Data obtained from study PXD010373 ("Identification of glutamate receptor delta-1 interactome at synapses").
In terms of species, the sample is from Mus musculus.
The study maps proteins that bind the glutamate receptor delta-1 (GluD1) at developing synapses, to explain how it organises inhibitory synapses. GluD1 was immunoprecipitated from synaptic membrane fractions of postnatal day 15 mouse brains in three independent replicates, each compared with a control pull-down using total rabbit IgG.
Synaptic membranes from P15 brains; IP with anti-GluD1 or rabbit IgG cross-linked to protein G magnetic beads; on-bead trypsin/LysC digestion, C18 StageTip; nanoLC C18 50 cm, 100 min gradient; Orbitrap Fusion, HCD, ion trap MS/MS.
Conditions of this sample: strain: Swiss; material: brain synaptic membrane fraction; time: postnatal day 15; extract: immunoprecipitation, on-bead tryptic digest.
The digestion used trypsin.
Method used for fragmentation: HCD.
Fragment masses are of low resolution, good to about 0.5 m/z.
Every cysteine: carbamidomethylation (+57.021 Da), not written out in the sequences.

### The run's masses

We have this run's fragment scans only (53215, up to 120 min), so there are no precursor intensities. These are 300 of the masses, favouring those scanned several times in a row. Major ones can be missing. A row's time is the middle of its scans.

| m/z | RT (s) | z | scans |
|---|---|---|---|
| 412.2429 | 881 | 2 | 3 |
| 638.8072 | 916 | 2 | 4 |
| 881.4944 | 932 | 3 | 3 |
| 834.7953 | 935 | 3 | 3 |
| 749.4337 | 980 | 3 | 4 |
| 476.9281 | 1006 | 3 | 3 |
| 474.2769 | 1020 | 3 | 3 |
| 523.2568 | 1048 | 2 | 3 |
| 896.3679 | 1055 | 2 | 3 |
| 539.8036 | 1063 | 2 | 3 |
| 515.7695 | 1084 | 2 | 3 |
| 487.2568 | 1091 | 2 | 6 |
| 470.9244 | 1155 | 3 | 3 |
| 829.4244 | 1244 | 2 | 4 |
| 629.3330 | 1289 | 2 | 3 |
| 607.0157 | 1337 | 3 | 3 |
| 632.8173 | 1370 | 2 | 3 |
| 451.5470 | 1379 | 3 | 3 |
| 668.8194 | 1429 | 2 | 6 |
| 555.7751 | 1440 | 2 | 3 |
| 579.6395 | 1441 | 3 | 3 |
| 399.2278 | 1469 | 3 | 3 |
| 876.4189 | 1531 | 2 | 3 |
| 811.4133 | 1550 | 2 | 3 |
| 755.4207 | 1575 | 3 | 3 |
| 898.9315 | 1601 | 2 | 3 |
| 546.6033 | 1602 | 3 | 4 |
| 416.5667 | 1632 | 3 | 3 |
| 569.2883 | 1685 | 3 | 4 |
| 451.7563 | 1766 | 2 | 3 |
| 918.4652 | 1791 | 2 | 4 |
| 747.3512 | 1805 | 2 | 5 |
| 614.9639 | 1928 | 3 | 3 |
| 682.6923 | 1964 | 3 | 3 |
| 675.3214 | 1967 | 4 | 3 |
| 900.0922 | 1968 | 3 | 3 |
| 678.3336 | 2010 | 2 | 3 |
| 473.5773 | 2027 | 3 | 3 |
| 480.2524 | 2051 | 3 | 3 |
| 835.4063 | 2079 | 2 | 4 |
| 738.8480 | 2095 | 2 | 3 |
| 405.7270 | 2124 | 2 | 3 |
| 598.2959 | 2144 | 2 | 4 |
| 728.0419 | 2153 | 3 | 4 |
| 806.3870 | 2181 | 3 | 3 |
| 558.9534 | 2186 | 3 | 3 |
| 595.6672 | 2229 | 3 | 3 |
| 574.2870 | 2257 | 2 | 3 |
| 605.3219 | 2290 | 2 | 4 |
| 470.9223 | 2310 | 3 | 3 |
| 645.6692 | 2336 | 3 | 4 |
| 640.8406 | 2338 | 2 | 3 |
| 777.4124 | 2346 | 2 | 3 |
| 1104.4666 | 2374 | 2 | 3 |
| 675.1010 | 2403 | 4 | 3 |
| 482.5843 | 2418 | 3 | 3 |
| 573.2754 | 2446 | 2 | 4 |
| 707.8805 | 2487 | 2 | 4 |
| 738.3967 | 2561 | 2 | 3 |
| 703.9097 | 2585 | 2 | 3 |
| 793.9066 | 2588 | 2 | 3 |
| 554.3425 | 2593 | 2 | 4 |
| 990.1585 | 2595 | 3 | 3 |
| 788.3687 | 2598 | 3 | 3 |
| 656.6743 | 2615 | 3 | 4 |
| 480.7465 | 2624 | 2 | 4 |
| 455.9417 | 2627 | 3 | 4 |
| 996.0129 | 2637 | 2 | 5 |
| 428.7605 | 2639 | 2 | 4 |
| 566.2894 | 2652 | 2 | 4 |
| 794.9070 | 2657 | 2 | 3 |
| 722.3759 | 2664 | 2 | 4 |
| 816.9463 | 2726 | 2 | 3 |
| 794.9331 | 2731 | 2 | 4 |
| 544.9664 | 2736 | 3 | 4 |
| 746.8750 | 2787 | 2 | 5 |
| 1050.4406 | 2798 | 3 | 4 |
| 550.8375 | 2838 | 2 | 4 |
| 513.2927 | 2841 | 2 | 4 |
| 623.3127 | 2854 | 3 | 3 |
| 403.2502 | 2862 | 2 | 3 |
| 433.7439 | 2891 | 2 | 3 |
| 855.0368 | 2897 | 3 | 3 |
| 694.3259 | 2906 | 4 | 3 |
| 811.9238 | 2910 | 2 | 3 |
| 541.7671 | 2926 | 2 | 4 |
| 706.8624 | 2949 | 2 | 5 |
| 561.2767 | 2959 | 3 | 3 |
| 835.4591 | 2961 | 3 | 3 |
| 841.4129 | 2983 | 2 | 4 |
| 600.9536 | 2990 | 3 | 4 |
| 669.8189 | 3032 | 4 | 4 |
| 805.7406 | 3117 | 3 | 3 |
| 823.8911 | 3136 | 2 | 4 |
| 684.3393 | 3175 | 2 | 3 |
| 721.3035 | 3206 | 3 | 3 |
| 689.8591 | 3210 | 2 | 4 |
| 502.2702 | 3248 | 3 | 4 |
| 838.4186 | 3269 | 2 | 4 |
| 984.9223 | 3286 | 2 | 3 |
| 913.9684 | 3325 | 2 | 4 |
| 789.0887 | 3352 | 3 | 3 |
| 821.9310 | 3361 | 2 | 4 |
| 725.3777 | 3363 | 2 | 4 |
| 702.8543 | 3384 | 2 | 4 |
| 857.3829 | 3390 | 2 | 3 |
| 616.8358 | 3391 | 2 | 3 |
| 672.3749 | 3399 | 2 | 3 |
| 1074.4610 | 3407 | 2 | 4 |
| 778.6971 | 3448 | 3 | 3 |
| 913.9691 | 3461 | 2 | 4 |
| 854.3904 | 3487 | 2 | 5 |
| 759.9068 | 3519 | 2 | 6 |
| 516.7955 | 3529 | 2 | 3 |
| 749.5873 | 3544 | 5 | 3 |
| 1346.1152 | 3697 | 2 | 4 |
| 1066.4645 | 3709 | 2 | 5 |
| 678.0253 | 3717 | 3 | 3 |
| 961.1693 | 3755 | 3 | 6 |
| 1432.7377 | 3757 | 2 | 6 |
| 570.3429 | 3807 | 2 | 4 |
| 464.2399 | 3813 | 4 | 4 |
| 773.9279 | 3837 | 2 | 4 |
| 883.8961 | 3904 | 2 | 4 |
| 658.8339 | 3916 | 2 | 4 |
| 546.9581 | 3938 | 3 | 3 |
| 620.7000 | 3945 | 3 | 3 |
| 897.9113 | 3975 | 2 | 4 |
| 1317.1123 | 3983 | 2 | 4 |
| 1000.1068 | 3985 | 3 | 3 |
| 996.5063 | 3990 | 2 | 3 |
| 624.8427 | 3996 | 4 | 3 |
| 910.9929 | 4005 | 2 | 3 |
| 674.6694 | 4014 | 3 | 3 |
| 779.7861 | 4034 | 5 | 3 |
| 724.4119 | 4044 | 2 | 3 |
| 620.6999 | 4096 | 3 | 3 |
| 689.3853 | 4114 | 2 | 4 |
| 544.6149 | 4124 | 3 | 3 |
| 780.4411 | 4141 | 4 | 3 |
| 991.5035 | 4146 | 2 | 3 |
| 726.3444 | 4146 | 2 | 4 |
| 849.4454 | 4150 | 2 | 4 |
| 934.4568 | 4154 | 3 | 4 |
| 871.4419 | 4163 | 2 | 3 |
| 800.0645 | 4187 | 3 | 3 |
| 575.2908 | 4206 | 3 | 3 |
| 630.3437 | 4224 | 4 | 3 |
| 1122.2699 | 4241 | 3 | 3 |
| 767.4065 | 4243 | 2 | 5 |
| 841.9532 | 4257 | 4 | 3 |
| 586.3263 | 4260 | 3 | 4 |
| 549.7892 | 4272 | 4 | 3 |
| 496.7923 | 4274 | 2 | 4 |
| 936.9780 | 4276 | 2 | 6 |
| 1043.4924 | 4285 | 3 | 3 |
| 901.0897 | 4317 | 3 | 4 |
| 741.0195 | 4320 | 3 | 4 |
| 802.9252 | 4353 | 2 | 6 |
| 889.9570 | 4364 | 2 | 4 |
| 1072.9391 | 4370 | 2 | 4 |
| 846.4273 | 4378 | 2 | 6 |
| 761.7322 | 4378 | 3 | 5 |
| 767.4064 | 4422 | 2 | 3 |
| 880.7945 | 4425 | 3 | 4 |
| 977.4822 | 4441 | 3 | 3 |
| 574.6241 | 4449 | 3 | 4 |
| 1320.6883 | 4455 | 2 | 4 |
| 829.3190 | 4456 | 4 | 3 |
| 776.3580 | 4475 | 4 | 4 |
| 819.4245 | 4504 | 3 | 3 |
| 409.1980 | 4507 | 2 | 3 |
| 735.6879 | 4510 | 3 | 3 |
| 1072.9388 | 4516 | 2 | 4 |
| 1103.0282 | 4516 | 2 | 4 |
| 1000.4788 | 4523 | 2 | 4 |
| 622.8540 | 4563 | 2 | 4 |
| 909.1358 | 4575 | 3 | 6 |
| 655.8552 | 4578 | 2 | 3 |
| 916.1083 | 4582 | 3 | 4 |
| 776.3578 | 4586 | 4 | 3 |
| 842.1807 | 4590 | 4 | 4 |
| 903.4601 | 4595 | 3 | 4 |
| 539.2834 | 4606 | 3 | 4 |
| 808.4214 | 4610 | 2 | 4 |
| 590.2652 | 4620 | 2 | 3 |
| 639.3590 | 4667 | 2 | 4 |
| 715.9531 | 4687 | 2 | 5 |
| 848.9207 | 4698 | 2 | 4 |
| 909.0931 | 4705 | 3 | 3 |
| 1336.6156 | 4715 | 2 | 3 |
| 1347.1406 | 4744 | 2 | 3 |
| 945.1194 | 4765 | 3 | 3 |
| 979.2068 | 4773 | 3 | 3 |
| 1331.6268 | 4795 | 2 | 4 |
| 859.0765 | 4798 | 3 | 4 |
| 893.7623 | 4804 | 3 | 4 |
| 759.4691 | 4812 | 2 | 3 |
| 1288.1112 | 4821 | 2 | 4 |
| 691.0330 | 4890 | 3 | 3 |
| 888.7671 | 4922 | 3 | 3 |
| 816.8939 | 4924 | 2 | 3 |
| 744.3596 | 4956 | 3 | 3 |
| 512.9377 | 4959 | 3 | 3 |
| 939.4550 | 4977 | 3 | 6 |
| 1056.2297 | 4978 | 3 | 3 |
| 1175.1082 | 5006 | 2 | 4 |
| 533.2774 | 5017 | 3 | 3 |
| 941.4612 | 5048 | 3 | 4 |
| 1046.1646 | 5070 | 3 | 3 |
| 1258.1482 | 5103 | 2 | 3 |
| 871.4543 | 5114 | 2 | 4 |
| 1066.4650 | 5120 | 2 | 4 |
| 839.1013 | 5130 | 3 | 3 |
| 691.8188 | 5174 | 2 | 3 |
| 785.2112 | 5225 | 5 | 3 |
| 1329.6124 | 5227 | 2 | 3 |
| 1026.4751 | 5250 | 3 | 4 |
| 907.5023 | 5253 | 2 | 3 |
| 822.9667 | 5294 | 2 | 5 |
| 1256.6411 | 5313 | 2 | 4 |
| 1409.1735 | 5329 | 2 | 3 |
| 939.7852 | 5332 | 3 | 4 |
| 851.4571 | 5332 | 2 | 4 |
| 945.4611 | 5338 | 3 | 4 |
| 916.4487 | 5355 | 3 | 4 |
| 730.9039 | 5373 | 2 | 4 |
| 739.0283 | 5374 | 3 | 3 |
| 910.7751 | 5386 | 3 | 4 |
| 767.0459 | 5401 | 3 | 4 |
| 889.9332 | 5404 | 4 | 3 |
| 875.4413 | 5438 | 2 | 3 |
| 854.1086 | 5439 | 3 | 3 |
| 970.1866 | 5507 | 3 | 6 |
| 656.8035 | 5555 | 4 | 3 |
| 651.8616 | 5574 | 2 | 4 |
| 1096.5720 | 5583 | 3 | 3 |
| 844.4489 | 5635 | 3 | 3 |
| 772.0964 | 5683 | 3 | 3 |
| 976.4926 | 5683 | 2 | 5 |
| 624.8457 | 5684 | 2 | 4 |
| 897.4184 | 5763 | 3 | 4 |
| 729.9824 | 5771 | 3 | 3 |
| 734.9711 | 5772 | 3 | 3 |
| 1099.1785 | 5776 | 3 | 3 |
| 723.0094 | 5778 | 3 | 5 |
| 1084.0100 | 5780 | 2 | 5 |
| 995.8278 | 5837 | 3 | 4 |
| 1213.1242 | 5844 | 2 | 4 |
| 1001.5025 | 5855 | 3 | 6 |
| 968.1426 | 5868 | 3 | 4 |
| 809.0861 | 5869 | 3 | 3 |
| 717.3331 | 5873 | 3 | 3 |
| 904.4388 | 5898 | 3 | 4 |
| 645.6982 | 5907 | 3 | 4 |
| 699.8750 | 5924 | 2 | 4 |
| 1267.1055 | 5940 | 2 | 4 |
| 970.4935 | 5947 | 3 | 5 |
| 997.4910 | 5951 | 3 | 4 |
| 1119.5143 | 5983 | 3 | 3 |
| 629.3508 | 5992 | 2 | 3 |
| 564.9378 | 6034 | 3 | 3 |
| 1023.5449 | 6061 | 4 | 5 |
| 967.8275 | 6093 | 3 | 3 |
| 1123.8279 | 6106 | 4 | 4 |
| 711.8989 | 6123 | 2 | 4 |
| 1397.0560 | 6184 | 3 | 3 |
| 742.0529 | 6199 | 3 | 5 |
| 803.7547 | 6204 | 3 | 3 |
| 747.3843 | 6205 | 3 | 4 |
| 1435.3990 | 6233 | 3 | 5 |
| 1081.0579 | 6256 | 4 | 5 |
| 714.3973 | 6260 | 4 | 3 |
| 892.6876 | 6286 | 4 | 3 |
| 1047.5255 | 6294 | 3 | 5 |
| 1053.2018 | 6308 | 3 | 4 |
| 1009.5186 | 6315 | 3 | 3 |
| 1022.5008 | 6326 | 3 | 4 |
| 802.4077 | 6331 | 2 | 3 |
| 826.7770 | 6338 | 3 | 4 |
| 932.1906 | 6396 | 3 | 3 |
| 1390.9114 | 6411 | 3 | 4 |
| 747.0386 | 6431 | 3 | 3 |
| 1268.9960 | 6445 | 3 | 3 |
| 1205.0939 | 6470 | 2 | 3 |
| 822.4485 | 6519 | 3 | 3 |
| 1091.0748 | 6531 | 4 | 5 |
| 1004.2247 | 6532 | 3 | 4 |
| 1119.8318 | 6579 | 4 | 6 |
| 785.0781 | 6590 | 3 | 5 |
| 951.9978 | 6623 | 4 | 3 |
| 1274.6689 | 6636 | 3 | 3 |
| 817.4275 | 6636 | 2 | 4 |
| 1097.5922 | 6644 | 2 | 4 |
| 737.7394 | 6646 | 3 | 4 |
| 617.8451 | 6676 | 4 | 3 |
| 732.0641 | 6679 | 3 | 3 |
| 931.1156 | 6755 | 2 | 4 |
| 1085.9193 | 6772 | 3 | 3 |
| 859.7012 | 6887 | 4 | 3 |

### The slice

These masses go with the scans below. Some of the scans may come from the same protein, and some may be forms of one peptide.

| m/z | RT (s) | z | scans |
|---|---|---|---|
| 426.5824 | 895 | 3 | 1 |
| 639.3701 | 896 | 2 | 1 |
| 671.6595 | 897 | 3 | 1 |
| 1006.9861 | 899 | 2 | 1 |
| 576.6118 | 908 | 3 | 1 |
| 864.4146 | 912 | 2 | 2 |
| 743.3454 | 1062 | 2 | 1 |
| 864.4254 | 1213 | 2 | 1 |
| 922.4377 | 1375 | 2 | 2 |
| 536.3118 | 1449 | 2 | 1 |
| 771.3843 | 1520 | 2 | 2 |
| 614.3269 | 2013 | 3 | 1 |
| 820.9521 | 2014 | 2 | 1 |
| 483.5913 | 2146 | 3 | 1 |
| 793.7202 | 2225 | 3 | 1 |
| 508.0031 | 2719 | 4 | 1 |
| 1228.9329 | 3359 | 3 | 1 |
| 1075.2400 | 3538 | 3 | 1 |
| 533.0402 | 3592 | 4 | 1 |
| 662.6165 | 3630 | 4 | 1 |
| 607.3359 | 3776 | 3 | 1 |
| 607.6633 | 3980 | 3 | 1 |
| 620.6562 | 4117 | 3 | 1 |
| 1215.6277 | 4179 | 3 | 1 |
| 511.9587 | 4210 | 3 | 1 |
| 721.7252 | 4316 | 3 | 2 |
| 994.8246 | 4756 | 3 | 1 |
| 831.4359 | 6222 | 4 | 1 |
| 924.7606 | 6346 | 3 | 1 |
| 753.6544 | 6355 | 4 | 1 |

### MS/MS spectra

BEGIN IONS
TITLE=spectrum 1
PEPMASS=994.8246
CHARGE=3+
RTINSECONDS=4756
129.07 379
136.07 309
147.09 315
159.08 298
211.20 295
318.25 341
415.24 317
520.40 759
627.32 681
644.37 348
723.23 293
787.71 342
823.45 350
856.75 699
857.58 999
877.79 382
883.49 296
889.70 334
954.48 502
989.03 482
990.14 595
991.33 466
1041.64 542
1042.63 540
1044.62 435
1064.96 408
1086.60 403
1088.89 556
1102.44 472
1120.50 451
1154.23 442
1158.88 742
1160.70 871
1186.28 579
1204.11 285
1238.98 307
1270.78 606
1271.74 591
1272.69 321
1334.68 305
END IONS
Proposed peptide: AFVVNIKEAQGLPAMDEQSMTSDPYIK
Assignment confidence: 90%
Fragment matches: y(1) (147.09), y(4) (520.40), y(7) (823.45), y(8) (954.48), b(3) (318.25), b(6) (644.37), b(12) (1270.78), y(1)-H2O (129.07), b(8)-H2O or y(24)-H2O³⁺ (883.49), y(9) or y(19)²⁺ (1041.64), p-H2O³⁺ (989.03), imm Y (136.07), b(12) 13C (1271.74)

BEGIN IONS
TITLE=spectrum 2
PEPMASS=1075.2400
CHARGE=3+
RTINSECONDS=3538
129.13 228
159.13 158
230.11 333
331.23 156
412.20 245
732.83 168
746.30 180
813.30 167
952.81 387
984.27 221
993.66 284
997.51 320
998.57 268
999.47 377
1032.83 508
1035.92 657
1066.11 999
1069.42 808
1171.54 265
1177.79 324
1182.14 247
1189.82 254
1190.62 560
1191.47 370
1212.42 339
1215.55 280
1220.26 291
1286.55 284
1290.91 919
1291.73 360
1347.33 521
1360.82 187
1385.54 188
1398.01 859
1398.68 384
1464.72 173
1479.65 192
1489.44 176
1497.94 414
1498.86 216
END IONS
Proposed peptide: TQTVTISDTANAVKSEIPTKDVPIVHTETK
Assignment confidence: 60%
Fragment matches: y(13) (1464.72), y(13)²⁺ (732.83), y(22)²⁺ (1189.82), y(24)²⁺ (1290.91), y(25)²⁺ (1347.33), y(26)²⁺ (1398.01), y(28)²⁺ (1497.94), b(2) (230.11), b(3) (331.23), y(1)-H2O (129.13), b(4)-H2O (412.20), b(28)-H2O²⁺ (1479.65), p-H2O³⁺ (1069.42)

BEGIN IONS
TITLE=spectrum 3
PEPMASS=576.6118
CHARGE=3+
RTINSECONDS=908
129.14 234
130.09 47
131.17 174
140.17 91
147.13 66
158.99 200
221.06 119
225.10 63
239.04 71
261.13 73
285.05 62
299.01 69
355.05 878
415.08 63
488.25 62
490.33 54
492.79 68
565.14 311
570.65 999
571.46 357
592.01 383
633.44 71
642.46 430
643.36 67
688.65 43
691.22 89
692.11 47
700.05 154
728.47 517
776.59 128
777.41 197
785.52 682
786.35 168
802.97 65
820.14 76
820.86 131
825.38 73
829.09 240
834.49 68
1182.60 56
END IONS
Proposed peptide: ASNGDTPTHEDLTKNK
Assignment confidence: 99%
Fragment matches: y(1) (147.13), y(2) (261.13), y(4) (490.33), y(8)²⁺ (492.79), y(10) (1182.60), y(10)²⁺ (592.01), y(11)²⁺ (642.46), y(12)²⁺ (700.05), y(13)²⁺ (728.47), y(14)²⁺ (785.52), y(15)²⁺ (829.09), b(2) (158.99), y(1)-H2O (129.14), y(11)-H2O²⁺ (633.44), y(14)-H2O²⁺ (776.59), a(2) or y(2)²⁺ (131.17), y(12)-H2O²⁺ or y(12)-NH3²⁺ (691.22), p-H2O³⁺ (570.65)

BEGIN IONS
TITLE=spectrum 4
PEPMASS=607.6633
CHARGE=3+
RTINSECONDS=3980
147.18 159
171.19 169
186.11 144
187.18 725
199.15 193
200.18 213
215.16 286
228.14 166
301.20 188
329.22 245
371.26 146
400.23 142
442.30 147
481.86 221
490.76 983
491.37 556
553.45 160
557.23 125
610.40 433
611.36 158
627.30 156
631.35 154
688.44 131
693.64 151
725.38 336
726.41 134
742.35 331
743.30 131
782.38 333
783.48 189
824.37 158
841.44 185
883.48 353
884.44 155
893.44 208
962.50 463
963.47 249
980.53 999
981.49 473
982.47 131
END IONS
Proposed peptide: TLNIN(deam)GQVPTGDGPPLVK
Assignment confidence: 95%
Fragment matches: y(1) (147.18), y(5) (553.45), y(6) (610.40), y(7) (725.38), y(8) (782.38), y(9) (883.48), y(10) (980.53), y(10)²⁺ (490.76), b(2) (215.16), b(3) (329.22), b(4) (442.30), b(5) (557.23), b(7) (742.35), b(8) (841.44), y(2)-H2O (228.14), y(10)-H2O²⁺ (481.86), b(8)-NH3 (824.37), a(2) (187.18), a(3) (301.20), y(6) 13C (611.36), y(7) 13C (726.41), b(7) 13C (743.30), y(8) 13C (783.48), y(9) 13C (884.44), y(10) 13C (981.49)

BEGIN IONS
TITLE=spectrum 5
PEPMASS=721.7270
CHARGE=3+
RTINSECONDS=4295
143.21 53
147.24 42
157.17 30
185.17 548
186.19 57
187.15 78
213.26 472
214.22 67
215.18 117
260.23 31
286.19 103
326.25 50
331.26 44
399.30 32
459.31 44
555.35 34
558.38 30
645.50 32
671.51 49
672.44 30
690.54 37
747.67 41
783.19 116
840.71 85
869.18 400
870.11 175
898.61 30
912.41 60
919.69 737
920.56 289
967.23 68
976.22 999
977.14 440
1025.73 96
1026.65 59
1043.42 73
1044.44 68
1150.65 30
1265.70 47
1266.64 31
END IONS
Proposed peptide: IVITGDADIDHDQVLVQAIK
Assignment confidence: 99%
Fragment matches: y(1) (147.24), y(2) (260.23), y(3) (331.26), y(4) (459.31), y(5) (558.38), y(6) (671.51), y(13)²⁺ (747.67), y(14)²⁺ (783.19), y(15)²⁺ (840.71), y(16)²⁺ (869.18), y(17)²⁺ (919.69), y(18)²⁺ (976.22), y(19)²⁺ (1025.73), b(2) (213.26), b(3) (326.25), y(18)-H2O²⁺ (967.23), a(2) (185.17), a(4) (399.30)

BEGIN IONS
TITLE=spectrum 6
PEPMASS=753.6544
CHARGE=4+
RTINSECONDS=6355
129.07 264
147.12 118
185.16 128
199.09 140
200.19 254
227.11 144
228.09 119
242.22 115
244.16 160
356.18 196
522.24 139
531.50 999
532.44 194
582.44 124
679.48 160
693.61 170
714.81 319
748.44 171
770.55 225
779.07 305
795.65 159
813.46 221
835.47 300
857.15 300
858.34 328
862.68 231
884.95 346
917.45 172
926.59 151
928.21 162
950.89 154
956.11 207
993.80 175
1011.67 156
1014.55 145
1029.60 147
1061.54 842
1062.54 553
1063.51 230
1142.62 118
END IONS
Proposed peptide: NLQLLGATAIEDKLQDQVPETIETLMK
Assignment confidence: 90%
Fragment matches: y(1) (147.12), y(7) (835.47), y(9) (1061.54), y(9)²⁺ (531.50), b(3) (356.18), b(5) (582.44), b(16)²⁺ (862.68), b(17)²⁺ (926.59), y(1)-H2O (129.07), b(17)-H2O²⁺ (917.45), a(2) (200.19), y(10)-H2O or y(20)-H2O²⁺ (1142.62), y(9) 13C (1062.54)

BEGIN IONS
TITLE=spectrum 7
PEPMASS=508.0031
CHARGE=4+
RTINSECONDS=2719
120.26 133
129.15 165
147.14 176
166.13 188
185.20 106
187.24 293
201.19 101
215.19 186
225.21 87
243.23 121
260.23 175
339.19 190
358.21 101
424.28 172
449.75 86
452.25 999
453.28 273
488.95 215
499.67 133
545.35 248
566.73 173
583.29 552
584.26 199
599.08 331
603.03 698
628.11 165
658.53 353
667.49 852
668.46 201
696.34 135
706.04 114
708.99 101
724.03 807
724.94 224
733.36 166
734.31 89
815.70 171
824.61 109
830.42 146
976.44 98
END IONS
Proposed peptide: HSNLMLEDLDKSQEEIK
Assignment confidence: 99%
Fragment matches: y(1) (147.14), y(2) (260.23), y(6) (733.36), y(8) (976.44), y(8)²⁺ (488.95), y(9)²⁺ (545.35), y(10)²⁺ (603.03), y(11)²⁺ (667.49), y(12)²⁺ (724.03), b(2) (225.21), b(3) (339.19), b(4) (452.25), b(5) (583.29), b(6) (696.34), y(1)-H2O (129.15), y(2)-NH3 (243.23), y(11)-H2O²⁺ (658.53), a(4) (424.28), b(4) 13C (453.28), b(5) 13C (584.26), y(6) 13C (734.31)

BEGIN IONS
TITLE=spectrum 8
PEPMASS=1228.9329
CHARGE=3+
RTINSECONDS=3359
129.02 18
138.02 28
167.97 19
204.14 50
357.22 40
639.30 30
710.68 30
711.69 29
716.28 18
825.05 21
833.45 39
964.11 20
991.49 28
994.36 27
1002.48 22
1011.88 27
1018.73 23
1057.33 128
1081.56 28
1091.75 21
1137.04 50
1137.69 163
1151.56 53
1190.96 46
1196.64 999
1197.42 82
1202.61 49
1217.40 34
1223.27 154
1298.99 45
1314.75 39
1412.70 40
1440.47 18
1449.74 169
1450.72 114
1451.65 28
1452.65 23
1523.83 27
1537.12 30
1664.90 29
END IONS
Proposed peptide: SLDGAAAAESTDRS(ph)PRPTSAPAIAQSQVTEGPGAPIK
Assignment confidence: 55%
Not ruled out: S(ph)LDGAAAAESTDRSPRPTSAPAIAQSQVTEGPGAPIK - 10%; SLDGAAAAES(ph)TDRSPRPTSAPAIAQSQVTEGPGAPIK - 5%
These differ only in where the modification sits.
Fragment matches (first sequence): y(3) (357.22), y(23)²⁺ (1137.04), y(25)²⁺ (1298.99), b(14) (1412.70), b(20)²⁺ (1011.88), b(30)²⁺ (1523.83), y(1)-H2O (129.02), y(31)-H3PO4²⁺ (1537.12), b(14)-H3PO4 (1314.75), b(25)-H3PO4²⁺ (1202.61), y(28)²⁺ or b(29)-H2O²⁺ (1449.74), p-H3PO4³⁺ (1196.64), p-H2O³⁺ (1223.27)

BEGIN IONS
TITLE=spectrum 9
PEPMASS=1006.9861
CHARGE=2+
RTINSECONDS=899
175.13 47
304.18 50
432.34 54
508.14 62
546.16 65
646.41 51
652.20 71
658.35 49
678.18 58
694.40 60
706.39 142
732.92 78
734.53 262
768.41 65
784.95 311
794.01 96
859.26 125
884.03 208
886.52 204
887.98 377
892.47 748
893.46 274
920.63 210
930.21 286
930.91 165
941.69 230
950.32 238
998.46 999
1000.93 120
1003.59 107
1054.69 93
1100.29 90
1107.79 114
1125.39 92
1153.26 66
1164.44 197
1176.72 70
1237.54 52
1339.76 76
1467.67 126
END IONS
Proposed peptide: ASNGDTPTHEDLTKNKER
Assignment confidence: 99%
Fragment matches: y(1) (175.13), y(2) (304.18), y(3) (432.34), y(8) (1003.59), y(13)²⁺ (784.95), b(11) (1125.39), b(13) (1339.76), y(12)²⁺ or b(14)²⁺ (734.53), b(14) or y(12) (1467.67)

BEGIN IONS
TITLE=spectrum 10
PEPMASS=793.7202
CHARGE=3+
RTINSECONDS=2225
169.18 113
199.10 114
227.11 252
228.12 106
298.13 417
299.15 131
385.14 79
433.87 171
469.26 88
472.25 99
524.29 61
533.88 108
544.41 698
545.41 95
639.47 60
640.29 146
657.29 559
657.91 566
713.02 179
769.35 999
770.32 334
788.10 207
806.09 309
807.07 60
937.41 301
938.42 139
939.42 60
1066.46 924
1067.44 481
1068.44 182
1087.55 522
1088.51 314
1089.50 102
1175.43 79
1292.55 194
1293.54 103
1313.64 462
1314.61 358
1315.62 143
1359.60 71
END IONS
Proposed peptide: RGEEPAEPAEPEPTEAWKVEK
Assignment confidence: 90%
Fragment matches: y(9) (1087.55), y(9)²⁺ (544.41), y(11) (1313.64), y(11)²⁺ (657.29), y(14)²⁺ (806.09), b(4) (472.25), b(6) (640.29), b(7) (769.35), b(7)²⁺ (385.14), b(8)²⁺ (433.87), b(9) (937.41), b(9)²⁺ (469.26), b(10) (1066.46), b(10)²⁺ (533.88), b(12) (1292.55), y(12)-H2O²⁺ (713.02), b(7) 13C (770.32), b(9) 13C (938.42), b(10) 13C (1067.44), y(9) 13C (1088.51), b(12) 13C (1293.54), y(11) 13C (1314.61)

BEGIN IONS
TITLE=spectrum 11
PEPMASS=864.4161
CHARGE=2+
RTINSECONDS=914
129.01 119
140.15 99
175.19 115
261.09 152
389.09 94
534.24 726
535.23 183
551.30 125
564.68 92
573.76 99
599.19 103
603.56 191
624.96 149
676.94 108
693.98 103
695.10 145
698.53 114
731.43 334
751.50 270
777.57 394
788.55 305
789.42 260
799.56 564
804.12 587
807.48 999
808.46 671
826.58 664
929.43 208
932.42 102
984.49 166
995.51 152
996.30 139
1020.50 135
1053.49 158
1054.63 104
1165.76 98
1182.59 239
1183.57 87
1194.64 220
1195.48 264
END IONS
Proposed peptide: ASNGDTPTHEDLTKNK
Assignment confidence: 90%
Fragment matches: y(2) (261.09), y(3) (389.09), y(5) (603.56), y(8) (984.49), y(10) (1182.59), y(1)-H2O (129.01), y(9)-H2O²⁺ (534.24), y(10) 13C (1183.57)

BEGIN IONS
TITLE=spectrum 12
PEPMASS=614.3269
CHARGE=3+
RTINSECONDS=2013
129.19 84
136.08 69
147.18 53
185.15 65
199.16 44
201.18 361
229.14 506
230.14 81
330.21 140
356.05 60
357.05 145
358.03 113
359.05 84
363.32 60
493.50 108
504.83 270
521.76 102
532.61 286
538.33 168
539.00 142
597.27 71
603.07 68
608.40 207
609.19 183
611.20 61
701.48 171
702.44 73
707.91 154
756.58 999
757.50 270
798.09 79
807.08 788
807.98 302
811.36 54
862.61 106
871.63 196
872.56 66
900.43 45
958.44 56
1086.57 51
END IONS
Proposed peptide: VETPSLQKEQPQLSEK
Assignment confidence: 99%
Fragment matches: y(1) (147.18), y(3) (363.32), y(6) (701.48), y(8) (958.44), y(9) (1086.57), y(12)²⁺ (707.91), y(13)²⁺ (756.58), y(13)³⁺ (504.83), y(14)²⁺ (807.08), y(14)³⁺ (538.33), y(15)²⁺ (871.63), b(2) (229.14), b(3) (330.21), y(1)-H2O (129.19), y(7)-H2O (811.36), y(9)-H2O³⁺ (357.05), y(14)-H2O²⁺ (798.09), y(15)-H2O²⁺ (862.61), a(2) (201.18), y(6) 13C (702.44)

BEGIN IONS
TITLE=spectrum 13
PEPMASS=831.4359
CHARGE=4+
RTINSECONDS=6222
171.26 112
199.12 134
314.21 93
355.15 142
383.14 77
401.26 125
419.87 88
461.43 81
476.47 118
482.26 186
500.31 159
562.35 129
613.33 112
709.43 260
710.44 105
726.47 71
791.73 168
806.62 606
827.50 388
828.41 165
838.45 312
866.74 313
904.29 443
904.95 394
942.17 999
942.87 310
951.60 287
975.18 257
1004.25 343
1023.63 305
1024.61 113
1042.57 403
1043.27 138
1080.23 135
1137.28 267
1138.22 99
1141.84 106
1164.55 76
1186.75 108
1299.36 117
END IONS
Proposed peptide: TPDSVIIDSLGQEERYELLNVLEFTSARK
Assignment confidence: 99%
Fragment matches: y(4) (461.43), y(5) (562.35), y(6) (709.43), y(6)²⁺ (355.15), y(7) (838.45), y(7)²⁺ (419.87), y(8) (951.60), y(8)²⁺ (476.47), y(10) (1164.55), y(19)²⁺ (1141.84), y(22)²⁺ (1299.36), y(22)³⁺ (866.74), y(23)³⁺ (904.29), y(24)³⁺ (942.17), y(25)³⁺ (975.18), y(26)³⁺ (1004.25), y(27)³⁺ (1042.57), b(2) (199.12), b(3) (314.21), b(4) (401.26), b(5) (500.31), b(6) (613.33), b(7) (726.47), b(18)²⁺ (1023.63), b(19)²⁺ (1080.23), b(20)²⁺ (1137.28), b(21)²⁺ (1186.75), b(4)-H2O (383.14), b(5)-H2O (482.26), y(6) 13C (710.44)

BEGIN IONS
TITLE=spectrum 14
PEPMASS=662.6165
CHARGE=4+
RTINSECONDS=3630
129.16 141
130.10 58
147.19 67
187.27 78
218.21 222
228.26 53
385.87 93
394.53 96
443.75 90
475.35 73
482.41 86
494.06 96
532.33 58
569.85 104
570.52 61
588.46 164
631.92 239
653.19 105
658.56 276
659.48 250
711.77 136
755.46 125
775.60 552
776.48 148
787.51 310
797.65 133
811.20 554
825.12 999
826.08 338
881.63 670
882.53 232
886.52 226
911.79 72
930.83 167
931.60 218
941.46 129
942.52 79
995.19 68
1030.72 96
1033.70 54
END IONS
Proposed peptide: RIVITGDADIDHDQVLVQAIKEAK
Assignment confidence: 99%
Fragment matches: y(1) (147.19), y(2) (218.21), y(4) (475.35), y(5) (588.46), y(6) (659.48), y(7) (787.51), y(7)²⁺ (394.53), y(8) (886.52), y(8)²⁺ (443.75), y(14)²⁺ (797.65), y(14)³⁺ (532.33), y(15)³⁺ (569.85), y(16)²⁺ (911.79), y(17)³⁺ (631.92), b(4) (482.41), b(7) (755.46), b(9) (941.46), b(13)²⁺ (711.77), b(14)²⁺ (775.60), b(15)²⁺ (825.12), b(16)²⁺ (881.63), b(17)²⁺ (930.83), b(18)²⁺ (995.19), b(19)²⁺ (1030.72), b(22)³⁺ (811.20), y(5)-H2O (570.52), a(1) or y(1)-H2O (129.16), b(9) 13C (942.52)

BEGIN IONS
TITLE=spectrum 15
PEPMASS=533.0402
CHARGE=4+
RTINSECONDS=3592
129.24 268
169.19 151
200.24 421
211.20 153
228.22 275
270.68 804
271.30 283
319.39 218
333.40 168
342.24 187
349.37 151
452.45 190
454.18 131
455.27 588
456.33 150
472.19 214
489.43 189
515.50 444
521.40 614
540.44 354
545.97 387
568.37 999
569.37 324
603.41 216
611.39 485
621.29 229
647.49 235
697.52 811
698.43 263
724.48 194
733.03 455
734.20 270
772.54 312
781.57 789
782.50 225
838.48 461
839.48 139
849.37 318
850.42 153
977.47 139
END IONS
Proposed peptide: IRQGLPATSDIKDIDSLMR
Assignment confidence: 99%
Fragment matches: y(5) (621.29), y(7) (849.37), y(8) (977.47), y(8)²⁺ (489.43), y(9)²⁺ (545.97), y(10)²⁺ (603.41), y(12)²⁺ (697.52), y(13)²⁺ (733.03), y(14)²⁺ (781.57), y(14)³⁺ (521.40), b(4) (455.27), b(4)²⁺ (228.22), b(5) (568.37), b(6)²⁺ (333.40), b(4) 13C (456.33), b(5) 13C (569.37), y(7) 13C (850.42)

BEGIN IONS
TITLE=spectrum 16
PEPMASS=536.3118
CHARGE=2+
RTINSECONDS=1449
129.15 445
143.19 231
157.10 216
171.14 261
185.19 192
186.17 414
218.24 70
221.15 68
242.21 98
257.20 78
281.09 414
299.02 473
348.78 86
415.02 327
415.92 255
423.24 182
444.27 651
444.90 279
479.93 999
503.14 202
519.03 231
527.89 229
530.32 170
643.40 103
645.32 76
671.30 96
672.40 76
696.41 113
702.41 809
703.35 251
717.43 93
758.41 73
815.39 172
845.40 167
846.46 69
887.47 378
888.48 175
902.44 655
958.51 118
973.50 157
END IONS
Proposed peptide: LAGKGEDLIR
Assignment confidence: 99%
Fragment matches: y(5) (645.32), y(6) (702.41), y(8) (887.47), y(8)²⁺ (444.27), y(9) (958.51), y(9)²⁺ (479.93), b(2) (185.19), b(3) (242.21), b(7) (671.30), a(7) (643.40), a(2) or y(1)-H2O (157.10), y(6) 13C (703.35), y(8) 13C (888.48)

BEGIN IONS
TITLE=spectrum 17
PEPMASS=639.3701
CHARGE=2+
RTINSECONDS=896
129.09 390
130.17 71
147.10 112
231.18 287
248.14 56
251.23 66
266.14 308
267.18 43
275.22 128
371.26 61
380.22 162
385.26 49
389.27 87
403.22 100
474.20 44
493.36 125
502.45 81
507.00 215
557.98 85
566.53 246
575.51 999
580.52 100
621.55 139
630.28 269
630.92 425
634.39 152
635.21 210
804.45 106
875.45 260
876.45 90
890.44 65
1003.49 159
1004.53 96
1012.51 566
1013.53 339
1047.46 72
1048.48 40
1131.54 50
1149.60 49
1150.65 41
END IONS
Proposed peptide: KHHASISELKK
Assignment confidence: 99%
Fragment matches: y(1) (147.10), y(2) (275.22), y(7) (804.45), y(8) (875.45), y(9) (1012.51), y(9)²⁺ (507.00), y(10) (1149.60), y(10)²⁺ (575.51), b(2) (266.14), b(3) (403.22), b(4) (474.20), b(8) (890.44), b(9) (1003.49), b(9)²⁺ (502.45), y(1)-H2O (129.09), y(3)-NH3 (371.26), b(2)-H2O (248.14), b(3)-H2O (385.26), b(10)²⁺ or y(10)-H2O²⁺ (566.53), p-H2O²⁺ (630.28), y(8) 13C (876.45), b(9) 13C (1004.53), y(9) 13C (1013.53), y(10) 13C (1150.65)

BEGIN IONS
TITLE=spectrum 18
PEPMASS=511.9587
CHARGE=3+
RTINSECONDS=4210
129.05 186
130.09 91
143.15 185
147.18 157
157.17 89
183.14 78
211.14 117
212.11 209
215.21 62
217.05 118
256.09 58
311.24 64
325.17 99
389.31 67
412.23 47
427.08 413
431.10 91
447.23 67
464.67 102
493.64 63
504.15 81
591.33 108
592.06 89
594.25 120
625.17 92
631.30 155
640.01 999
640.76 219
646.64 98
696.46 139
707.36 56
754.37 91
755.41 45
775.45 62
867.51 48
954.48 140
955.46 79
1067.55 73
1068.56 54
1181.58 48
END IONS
Proposed peptide: AALPNLSLHLDLEK
Assignment confidence: 99%
Fragment matches: y(1) (147.18), y(3) (389.31), y(4) (504.15), y(6) (754.37), y(7) (867.51), y(8) (954.48), y(9) (1067.55), y(10) (1181.58), y(10)²⁺ (591.33), y(11)²⁺ (640.01), y(11)³⁺ (427.08), y(12)²⁺ (696.46), y(12)³⁺ (464.67), b(2) (143.15), b(3) (256.09), y(1)-H2O (129.05), b(7)-H2O²⁺ or a(4) (325.17), y(11)-NH3²⁺ or y(11)-H2O²⁺ (631.30), y(6) 13C (755.41), y(8) 13C (955.46), y(9) 13C (1068.56)

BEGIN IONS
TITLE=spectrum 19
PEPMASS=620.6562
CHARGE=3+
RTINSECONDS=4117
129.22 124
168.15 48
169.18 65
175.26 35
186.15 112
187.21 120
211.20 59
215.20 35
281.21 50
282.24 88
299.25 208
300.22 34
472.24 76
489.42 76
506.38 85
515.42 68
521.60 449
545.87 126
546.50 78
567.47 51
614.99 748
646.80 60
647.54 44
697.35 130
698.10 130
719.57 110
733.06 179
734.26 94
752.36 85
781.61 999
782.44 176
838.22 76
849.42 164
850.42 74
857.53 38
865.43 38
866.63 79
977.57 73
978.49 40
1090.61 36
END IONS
Against scan 15, the neutral mass is about 269.18 Da lighter. Recurring here: that scan's y(7), y(8), y(9)²⁺, y(12)²⁺, y(13)²⁺, y(14)²⁺ and y(14)³⁺. Shifted by that mass: scan 15's b(4) to 186.15 (b(2) here), b(5) to 299.25 (b(3) here).
Proposed peptide: QGLPATSDIKDIDSLMR
Assignment confidence: 99%
Fragment matches: y(1) (175.26), y(7) (849.42), y(8) (977.57), y(9) (1090.61), y(9)²⁺ (545.87), y(11)²⁺ (646.80), y(12)²⁺ (697.35), y(13)²⁺ (733.06), y(14)²⁺ (781.61), y(14)³⁺ (521.60), y(15)²⁺ (838.22), y(16)²⁺ (866.63), b(2) (186.15), b(3) (299.25), y(16)-H2O²⁺ (857.53), b(2)-H2O (168.15), b(2)-NH3 (169.18), b(3)-H2O (281.21), b(3)-NH3 (282.24), b(8)-H2O (752.36), b(9)-H2O (865.43), y(4) or b(10)²⁺ (506.38), p-H2O³⁺ (614.99), y(7) 13C (850.42), y(8) 13C (978.49)

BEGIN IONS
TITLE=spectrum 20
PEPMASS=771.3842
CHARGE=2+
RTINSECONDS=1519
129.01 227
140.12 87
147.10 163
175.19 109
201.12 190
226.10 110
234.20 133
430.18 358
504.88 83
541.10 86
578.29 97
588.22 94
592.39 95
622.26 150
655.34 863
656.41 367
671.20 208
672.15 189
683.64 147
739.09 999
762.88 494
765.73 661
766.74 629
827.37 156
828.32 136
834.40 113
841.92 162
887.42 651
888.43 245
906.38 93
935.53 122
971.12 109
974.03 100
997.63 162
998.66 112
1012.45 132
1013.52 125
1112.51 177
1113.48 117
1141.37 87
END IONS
Proposed peptide: AEVTEGKGDPQPWK
Assignment confidence: 99%
Fragment matches: y(1) (147.10), y(3) (430.18), y(5) (655.34), y(7) (827.37), y(9) (1012.45), y(11)²⁺ (622.26), b(2) (201.12), b(9) (887.42), b(11) (1112.51), y(1)-H2O (129.01), y(5) 13C (656.41), b(9) 13C (888.43), b(11) 13C (1113.48)

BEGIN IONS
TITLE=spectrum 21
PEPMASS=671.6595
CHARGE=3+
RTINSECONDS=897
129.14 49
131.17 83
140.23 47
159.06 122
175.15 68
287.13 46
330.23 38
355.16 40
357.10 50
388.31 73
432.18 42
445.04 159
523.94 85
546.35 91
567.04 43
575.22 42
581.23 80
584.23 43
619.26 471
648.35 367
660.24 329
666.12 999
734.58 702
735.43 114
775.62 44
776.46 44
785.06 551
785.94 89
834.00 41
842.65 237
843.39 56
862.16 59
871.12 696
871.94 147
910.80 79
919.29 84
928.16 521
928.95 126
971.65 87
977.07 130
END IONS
Relative to scan 3, this peptide measures about 285.14 Da heavier. The peaks in common include that scan's b(2). Moved by the same mass, divided by the ion's charge: that scan's y(2) to 546.35 (y(4) here), y(11)²⁺ to 785.06 (y(13)²⁺ here), y(12)²⁺ to 842.65 (y(14)²⁺ here), y(13)²⁺ to 871.12 (y(15)²⁺ here), y(14)²⁺ to 928.16 (y(16)²⁺ here).
Proposed peptide: ASNGDTPTHEDLTKNKER
Assignment confidence: 99%
Fragment matches: y(1) (175.15), y(4) (546.35), y(6)²⁺ (388.31), y(7)²⁺ (445.04), y(9)²⁺ (567.04), y(13)²⁺ (785.06), y(13)³⁺ (523.94), y(14)²⁺ (842.65), y(15)²⁺ (871.12), y(16)²⁺ (928.16), y(16)³⁺ (619.26), y(17)²⁺ (971.65), y(17)³⁺ (648.35), b(2) (159.06), b(4) (330.23), y(2)-NH3 (287.13), a(2) (131.17), y(12)²⁺ or b(14)²⁺ (734.58)

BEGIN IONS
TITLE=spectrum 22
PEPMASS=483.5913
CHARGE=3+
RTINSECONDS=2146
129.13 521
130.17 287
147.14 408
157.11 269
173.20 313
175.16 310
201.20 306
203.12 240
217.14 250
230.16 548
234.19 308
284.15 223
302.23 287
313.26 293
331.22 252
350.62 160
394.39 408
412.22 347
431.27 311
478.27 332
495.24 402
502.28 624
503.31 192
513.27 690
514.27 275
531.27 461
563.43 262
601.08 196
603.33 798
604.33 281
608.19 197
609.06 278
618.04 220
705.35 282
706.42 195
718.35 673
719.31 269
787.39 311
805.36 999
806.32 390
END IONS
Proposed peptide: TQTVTISDTANAVK
Assignment confidence: 99%
Fragment matches: y(1) (147.14), y(4) (431.27), y(5) (502.28), y(6) (603.33), y(6)²⁺ (302.23), y(7) (718.35), y(8) (805.36), b(2) (230.16), b(3) (331.22), b(5) (531.27), y(1)-H2O (129.13), b(4)-H2O (412.22), b(5)-H2O (513.27), y(6) 13C (604.33), y(7) 13C (719.31), y(8) 13C (806.32)

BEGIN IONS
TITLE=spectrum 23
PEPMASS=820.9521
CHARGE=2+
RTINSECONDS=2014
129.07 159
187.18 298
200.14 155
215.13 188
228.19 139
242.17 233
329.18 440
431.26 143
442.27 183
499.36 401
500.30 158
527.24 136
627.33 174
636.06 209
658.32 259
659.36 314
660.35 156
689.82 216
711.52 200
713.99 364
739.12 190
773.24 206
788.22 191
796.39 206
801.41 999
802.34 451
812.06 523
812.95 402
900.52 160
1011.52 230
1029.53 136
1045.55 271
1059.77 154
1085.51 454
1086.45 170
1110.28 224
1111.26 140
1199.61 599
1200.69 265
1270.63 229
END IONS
Proposed peptide: TLNINGQVPTGDGVKK
Assignment confidence: 90%
Fragment matches: y(4) (431.26), y(8) (801.41), y(9) (900.52), y(11) (1085.51), y(12) (1199.61), y(14)²⁺ (713.99), b(2) (215.13), b(3) (329.18), b(4) (442.27), y(1)-H2O (129.07), y(10)-NH3 (1011.52), a(2) (187.18), p-H2O²⁺ (812.06), y(8) 13C (802.34), y(11) 13C (1086.45), y(12) 13C (1200.69)

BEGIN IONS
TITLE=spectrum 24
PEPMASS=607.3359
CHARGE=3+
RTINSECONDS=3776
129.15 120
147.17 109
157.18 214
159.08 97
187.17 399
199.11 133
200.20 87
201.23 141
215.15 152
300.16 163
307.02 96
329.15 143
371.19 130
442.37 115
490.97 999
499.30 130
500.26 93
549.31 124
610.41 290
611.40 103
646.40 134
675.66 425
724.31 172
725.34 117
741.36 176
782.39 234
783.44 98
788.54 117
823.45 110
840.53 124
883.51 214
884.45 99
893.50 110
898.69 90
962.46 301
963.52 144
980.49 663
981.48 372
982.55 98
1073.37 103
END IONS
Compared with scan 4, this peptide measures about 0.98 Da lighter. The peaks in common include that scan's b(2), b(3), y(1), y(6), y(8), y(9), y(10) and y(10)²⁺.
Proposed peptide: TLNINGQVPTGDGPPLVK
Assignment confidence: 99%
Fragment matches: y(1) (147.17), y(6) (610.41), y(8) (782.39), y(9) (883.51), y(10) (980.49), y(10)²⁺ (490.97), b(2) (215.15), b(3) (329.15), b(7) (741.36), b(7)²⁺ (371.19), b(8) (840.53), y(1)-H2O (129.15), b(7)-NH3 (724.31), b(8)-NH3 (823.45), a(2) (187.17), y(9)²⁺ or b(4) (442.37), y(6) 13C (611.40), y(8) 13C (783.44), y(9) 13C (884.45), y(10) 13C (981.48)

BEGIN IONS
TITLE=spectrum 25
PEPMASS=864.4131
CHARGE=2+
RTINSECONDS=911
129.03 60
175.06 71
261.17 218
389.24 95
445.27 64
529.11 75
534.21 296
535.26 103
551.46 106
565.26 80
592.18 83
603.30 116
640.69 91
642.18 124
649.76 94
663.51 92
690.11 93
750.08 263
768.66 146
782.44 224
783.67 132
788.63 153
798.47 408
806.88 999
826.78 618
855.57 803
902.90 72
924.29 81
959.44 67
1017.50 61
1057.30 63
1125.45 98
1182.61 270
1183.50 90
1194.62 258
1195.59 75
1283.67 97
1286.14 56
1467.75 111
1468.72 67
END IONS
The same neutral mass as scan 3, at another charge and at about the same time. The peaks in common include scan 3's y(2), y(10) and y(10)²⁺.
Proposed peptide: ASNGDTPTHEDLTKNK
Assignment confidence: 90%
Fragment matches: y(2) (261.17), y(3) (389.24), y(5) (603.30), y(10) (1182.61), y(10)²⁺ (592.18), y(11) (1283.67), b(5) (445.27), b(11) (1125.45), b(14) (1467.75), y(1)-H2O (129.03), b(6)-NH3 (529.11), p-H2O²⁺ (855.57), y(10) 13C (1183.50), b(14) 13C (1468.72)

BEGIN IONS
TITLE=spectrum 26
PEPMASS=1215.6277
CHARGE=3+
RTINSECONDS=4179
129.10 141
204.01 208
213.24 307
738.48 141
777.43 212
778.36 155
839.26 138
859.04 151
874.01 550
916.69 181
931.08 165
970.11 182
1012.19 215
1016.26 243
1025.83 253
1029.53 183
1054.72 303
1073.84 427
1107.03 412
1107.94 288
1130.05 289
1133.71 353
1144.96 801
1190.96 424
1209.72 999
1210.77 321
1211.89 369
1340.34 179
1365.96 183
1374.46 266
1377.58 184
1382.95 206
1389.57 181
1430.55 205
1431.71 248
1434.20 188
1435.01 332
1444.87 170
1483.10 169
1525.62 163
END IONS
Proposed peptide: IVITGDADIDHDQVLVQAIKEAKEQHPDMSVTK with an M+1 precursor
Assignment confidence: 30%
Fragment matches: y(7) (777.43), y(25)²⁺ (1430.55), y(27)³⁺ (1016.26), y(30)³⁺ (1107.03), y(31)³⁺ (1144.96), b(2) (213.24), b(25)²⁺ (1365.96), b(26)²⁺ (1434.20), b(27)²⁺ (1483.10), y(1)-H2O (129.10), p-H2O³⁺ (1209.72)

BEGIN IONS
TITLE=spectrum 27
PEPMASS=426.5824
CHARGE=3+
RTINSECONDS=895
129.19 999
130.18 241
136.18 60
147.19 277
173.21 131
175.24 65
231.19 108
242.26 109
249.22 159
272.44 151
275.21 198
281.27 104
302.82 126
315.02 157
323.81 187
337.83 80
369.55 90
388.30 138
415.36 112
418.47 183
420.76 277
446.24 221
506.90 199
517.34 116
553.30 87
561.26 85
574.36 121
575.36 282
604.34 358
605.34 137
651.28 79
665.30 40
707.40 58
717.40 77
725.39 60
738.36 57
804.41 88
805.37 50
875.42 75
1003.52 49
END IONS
Same neutral mass as scan 17, at another charge and at about the same time. Recurring here: scan 17's b(9), y(1), y(2), y(7), y(8), y(9)²⁺ and y(10)²⁺.
Proposed peptide: KHHASISELKK
Assignment confidence: 99%
Fragment matches: y(1) (147.19), y(2) (275.21), y(3) (388.30), y(4) (517.34), y(5) (604.34), y(5)²⁺ (302.82), y(6) (717.40), y(7) (804.41), y(8) (875.42), y(9)²⁺ (506.90), y(10)²⁺ (575.36), b(5) (561.26), b(5)²⁺ (281.27), b(6)²⁺ (337.83), b(9) (1003.52), y(1)-H2O (129.19), p-H2O³⁺ (420.76), y(5) 13C (605.34), y(7) 13C (805.37)

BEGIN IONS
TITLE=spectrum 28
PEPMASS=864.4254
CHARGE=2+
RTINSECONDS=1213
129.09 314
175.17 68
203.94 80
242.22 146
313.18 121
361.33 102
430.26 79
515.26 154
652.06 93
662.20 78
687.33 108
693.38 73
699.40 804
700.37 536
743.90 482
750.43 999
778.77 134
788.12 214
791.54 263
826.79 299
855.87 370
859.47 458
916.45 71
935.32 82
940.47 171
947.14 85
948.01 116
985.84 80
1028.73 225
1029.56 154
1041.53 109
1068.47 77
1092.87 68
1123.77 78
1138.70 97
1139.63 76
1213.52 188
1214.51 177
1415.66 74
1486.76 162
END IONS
Proposed peptide: LKASN(deam)GDTPTHEDLTK
Assignment confidence: 98%
Fragment matches: y(3) (361.33), y(8) (940.47), y(9) (1041.53), y(11) (1213.52), y(13) (1415.66), y(14) (1486.76), y(14)²⁺ (743.90), b(2) (242.22), b(3) (313.18), b(5) (515.26), b(7) (687.33), b(15)²⁺ (791.54), y(1)-H2O (129.09), y(13)-H2O²⁺ (699.40), p-H2O²⁺ (855.87), y(11) 13C (1214.51)

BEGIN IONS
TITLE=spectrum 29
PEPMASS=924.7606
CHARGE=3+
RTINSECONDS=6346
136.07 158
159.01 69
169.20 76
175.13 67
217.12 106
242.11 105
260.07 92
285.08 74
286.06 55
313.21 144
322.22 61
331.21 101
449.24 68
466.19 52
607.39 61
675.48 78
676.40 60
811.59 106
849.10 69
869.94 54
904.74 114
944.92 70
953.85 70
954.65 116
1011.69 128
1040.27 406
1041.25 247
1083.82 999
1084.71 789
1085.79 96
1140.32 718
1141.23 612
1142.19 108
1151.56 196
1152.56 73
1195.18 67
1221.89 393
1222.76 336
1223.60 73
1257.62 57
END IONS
Proposed peptide: GDSAYLSGDVLVMDELGYMYFRDR
Assignment confidence: 90%
Fragment matches: y(1) (175.13), y(10)²⁺ (675.48), y(14)²⁺ (904.74), y(15)²⁺ (953.85), y(16)²⁺ (1011.69), y(17)²⁺ (1040.27), y(18)²⁺ (1083.82), y(19)²⁺ (1140.32), y(20)²⁺ (1221.89), b(3) (260.07), b(4) (331.21), b(6) (607.39), y(15)-H2O²⁺ (944.92), b(3)-H2O (242.11), b(4)-H2O (313.21), a(5) (466.19), imm Y (136.07)

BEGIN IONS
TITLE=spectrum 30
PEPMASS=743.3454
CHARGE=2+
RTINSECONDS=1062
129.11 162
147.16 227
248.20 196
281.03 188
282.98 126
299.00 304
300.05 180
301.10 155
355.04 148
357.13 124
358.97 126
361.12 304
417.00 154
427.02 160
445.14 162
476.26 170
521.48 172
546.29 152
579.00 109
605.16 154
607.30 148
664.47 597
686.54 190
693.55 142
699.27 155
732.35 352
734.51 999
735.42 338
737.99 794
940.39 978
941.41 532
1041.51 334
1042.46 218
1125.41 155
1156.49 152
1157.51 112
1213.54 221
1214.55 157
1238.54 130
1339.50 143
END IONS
Against scan 25, the neutral mass is about 242.14 Da lighter. The peaks in common include that scan's b(5) and b(11). Shifted by that mass: scan 25's y(3) to 147.16 (y(1) here), y(5) to 361.12 (y(3) here), y(10) to 940.39 (y(8) here), y(11) to 1041.51 (y(9) here).
Proposed peptide: ASNGDTPTHEDLTK
Assignment confidence: 99%
Fragment matches: y(1) (147.16), y(2) (248.20), y(3) (361.12), y(4) (476.26), y(5) (605.16), y(8) (940.39), y(9) (1041.51), y(9)²⁺ (521.48), y(10) (1156.49), y(10)²⁺ (579.00), y(11) (1213.54), y(11)²⁺ (607.30), y(12)²⁺ (664.47), b(5) (445.14), b(6) (546.29), b(11) (1125.41), b(12) (1238.54), b(13) (1339.50), y(1)-H2O (129.11), b(5)-H2O (427.02), p-H2O²⁺ (734.51), y(8) 13C (941.41), y(9) 13C (1042.46), y(10) 13C (1157.51), y(11) 13C (1214.55)

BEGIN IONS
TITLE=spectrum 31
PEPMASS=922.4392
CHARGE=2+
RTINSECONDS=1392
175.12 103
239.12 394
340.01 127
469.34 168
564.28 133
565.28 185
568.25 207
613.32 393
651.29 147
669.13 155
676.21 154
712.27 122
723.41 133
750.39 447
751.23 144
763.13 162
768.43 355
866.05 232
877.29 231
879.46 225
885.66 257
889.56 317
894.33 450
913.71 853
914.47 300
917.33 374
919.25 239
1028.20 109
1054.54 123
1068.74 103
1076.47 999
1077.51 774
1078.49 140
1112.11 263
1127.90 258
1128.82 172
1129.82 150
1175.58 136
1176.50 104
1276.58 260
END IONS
Proposed peptide: THTEVTVPTSN(deam)GDQTQK
Assignment confidence: 65%
Fragment matches: y(6) (676.21), y(10) (1076.47), y(11) (1175.58), y(12) (1276.58), b(2) (239.12), b(3) (340.01), b(4) (469.34), b(5) (568.25), b(7) (768.43), b(12)²⁺ (613.32), b(6)-H2O (651.29), b(7)-H2O (750.39), p-H2O²⁺ (913.71), b(7)-H2O 13C (751.23), y(10) 13C (1077.51), y(11) 13C (1176.50)

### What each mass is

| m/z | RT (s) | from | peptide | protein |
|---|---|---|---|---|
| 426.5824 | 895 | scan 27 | KHHASISELKK | Epb41 |
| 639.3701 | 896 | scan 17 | KHHASISELKK | Epb41 |
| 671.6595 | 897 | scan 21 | ASNGDTPTHEDLTKNKER | Epb41 |
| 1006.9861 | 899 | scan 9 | ASNGDTPTHEDLTKNKER | Epb41 |
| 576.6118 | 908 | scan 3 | ASNGDTPTHEDLTKNK | Epb41 |
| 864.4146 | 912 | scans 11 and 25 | ASNGDTPTHEDLTKNK | Epb41 |
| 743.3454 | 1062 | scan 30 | ASNGDTPTHEDLTK | Epb41 |
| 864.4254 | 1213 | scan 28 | LKASN(deam)GDTPTHEDLTK | Epb41 |
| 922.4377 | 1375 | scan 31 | THTEVTVPTSN(deam)GDQTQK (uncertain) | Epb41, if the peptide is right |
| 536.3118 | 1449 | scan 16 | LAGKGEDLIR | Epb41 |
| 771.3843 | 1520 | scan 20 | AEVTEGKGDPQPWK | Gprin1 |
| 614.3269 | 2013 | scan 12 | VETPSLQKEQPQLSEK | Gprin1 |
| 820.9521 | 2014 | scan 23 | TLNINGQVPTGDGVKK | a variant or close relative of Epb41 |
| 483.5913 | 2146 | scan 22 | TQTVTISDTANAVK | Epb41 |
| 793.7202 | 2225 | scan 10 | RGEEPAEPAEPEPTEAWKVEK | Epb41 |
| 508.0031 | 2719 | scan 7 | HSNLMLEDLDKSQEEIK | Epb41 |
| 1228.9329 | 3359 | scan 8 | SLDGAAAAESTDRS(ph)PRPTSAPAIAQSQVTEGPGAPIK (uncertain) | Epb41, if the peptide is right |
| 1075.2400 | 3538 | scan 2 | TQTVTISDTANAVKSEIPTKDVPIVHTETK (uncertain) | Epb41, if the peptide is right |
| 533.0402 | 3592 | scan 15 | IRQGLPATSDIKDIDSLMR | Atp8a1 |
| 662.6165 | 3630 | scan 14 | RIVITGDADIDHDQVLVQAIKEAK | Epb41 |
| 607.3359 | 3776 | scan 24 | TLNINGQVPTGDGPPLVK | Epb41 |
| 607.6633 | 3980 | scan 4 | TLNIN(deam)GQVPTGDGPPLVK | Epb41 |
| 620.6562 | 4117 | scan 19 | QGLPATSDIKDIDSLMR | Atp8a1 |
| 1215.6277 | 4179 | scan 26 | IVITGDADIDHDQVLVQAIKEAKEQHPDMSVTK with an M+1 precursor (only a guess) | Epb41, if the peptide is right |
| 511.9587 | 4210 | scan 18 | AALPNLSLHLDLEK | Syt4 |
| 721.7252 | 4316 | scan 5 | IVITGDADIDHDQVLVQAIK | Epb41 |
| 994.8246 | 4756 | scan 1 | AFVVNIKEAQGLPAMDEQSMTSDPYIK | Syt4 |
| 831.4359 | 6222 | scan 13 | TPDSVIIDSLGQEERYELLNVLEFTSARK | Atp8a1 |
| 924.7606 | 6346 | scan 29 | GDSAYLSGDVLVMDELGYMYFRDR | Slc27a1 |
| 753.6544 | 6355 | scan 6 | NLQLLGATAIEDKLQDQVPETIETLMK | Atp8a1 |

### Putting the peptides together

- Scans 1 and 18: 2 peptides of Synaptotagmin-4 (Syt4, P40749). These scans cover residues 85-98 and 169-195 of its 425 residues.
- Scans 3, 4, 5, 7, 9, 10, 11, 14, 16, 17, 21, 22, 23, 24, 25, 27, 28 and 30: 13 peptides of Protein 4.1 (Epb41, P48193) or of its close relatives. Scans 2, 8, 26 and 31 may belong here too.
- Scans 6, 13, 15 and 19: 4 peptides of Phospholipid-transporting ATPase IA (Atp8a1, P70704). These scans cover residues 196-214, 526-554 and 650-676 of its 1164 residues.
- Scans 12 and 20: 2 peptides of G protein-regulated inducer of neurite outgrowth 1 (Gprin1, Q3UNH4). These scans cover residues 452-465 and 580-595 of its 932 residues.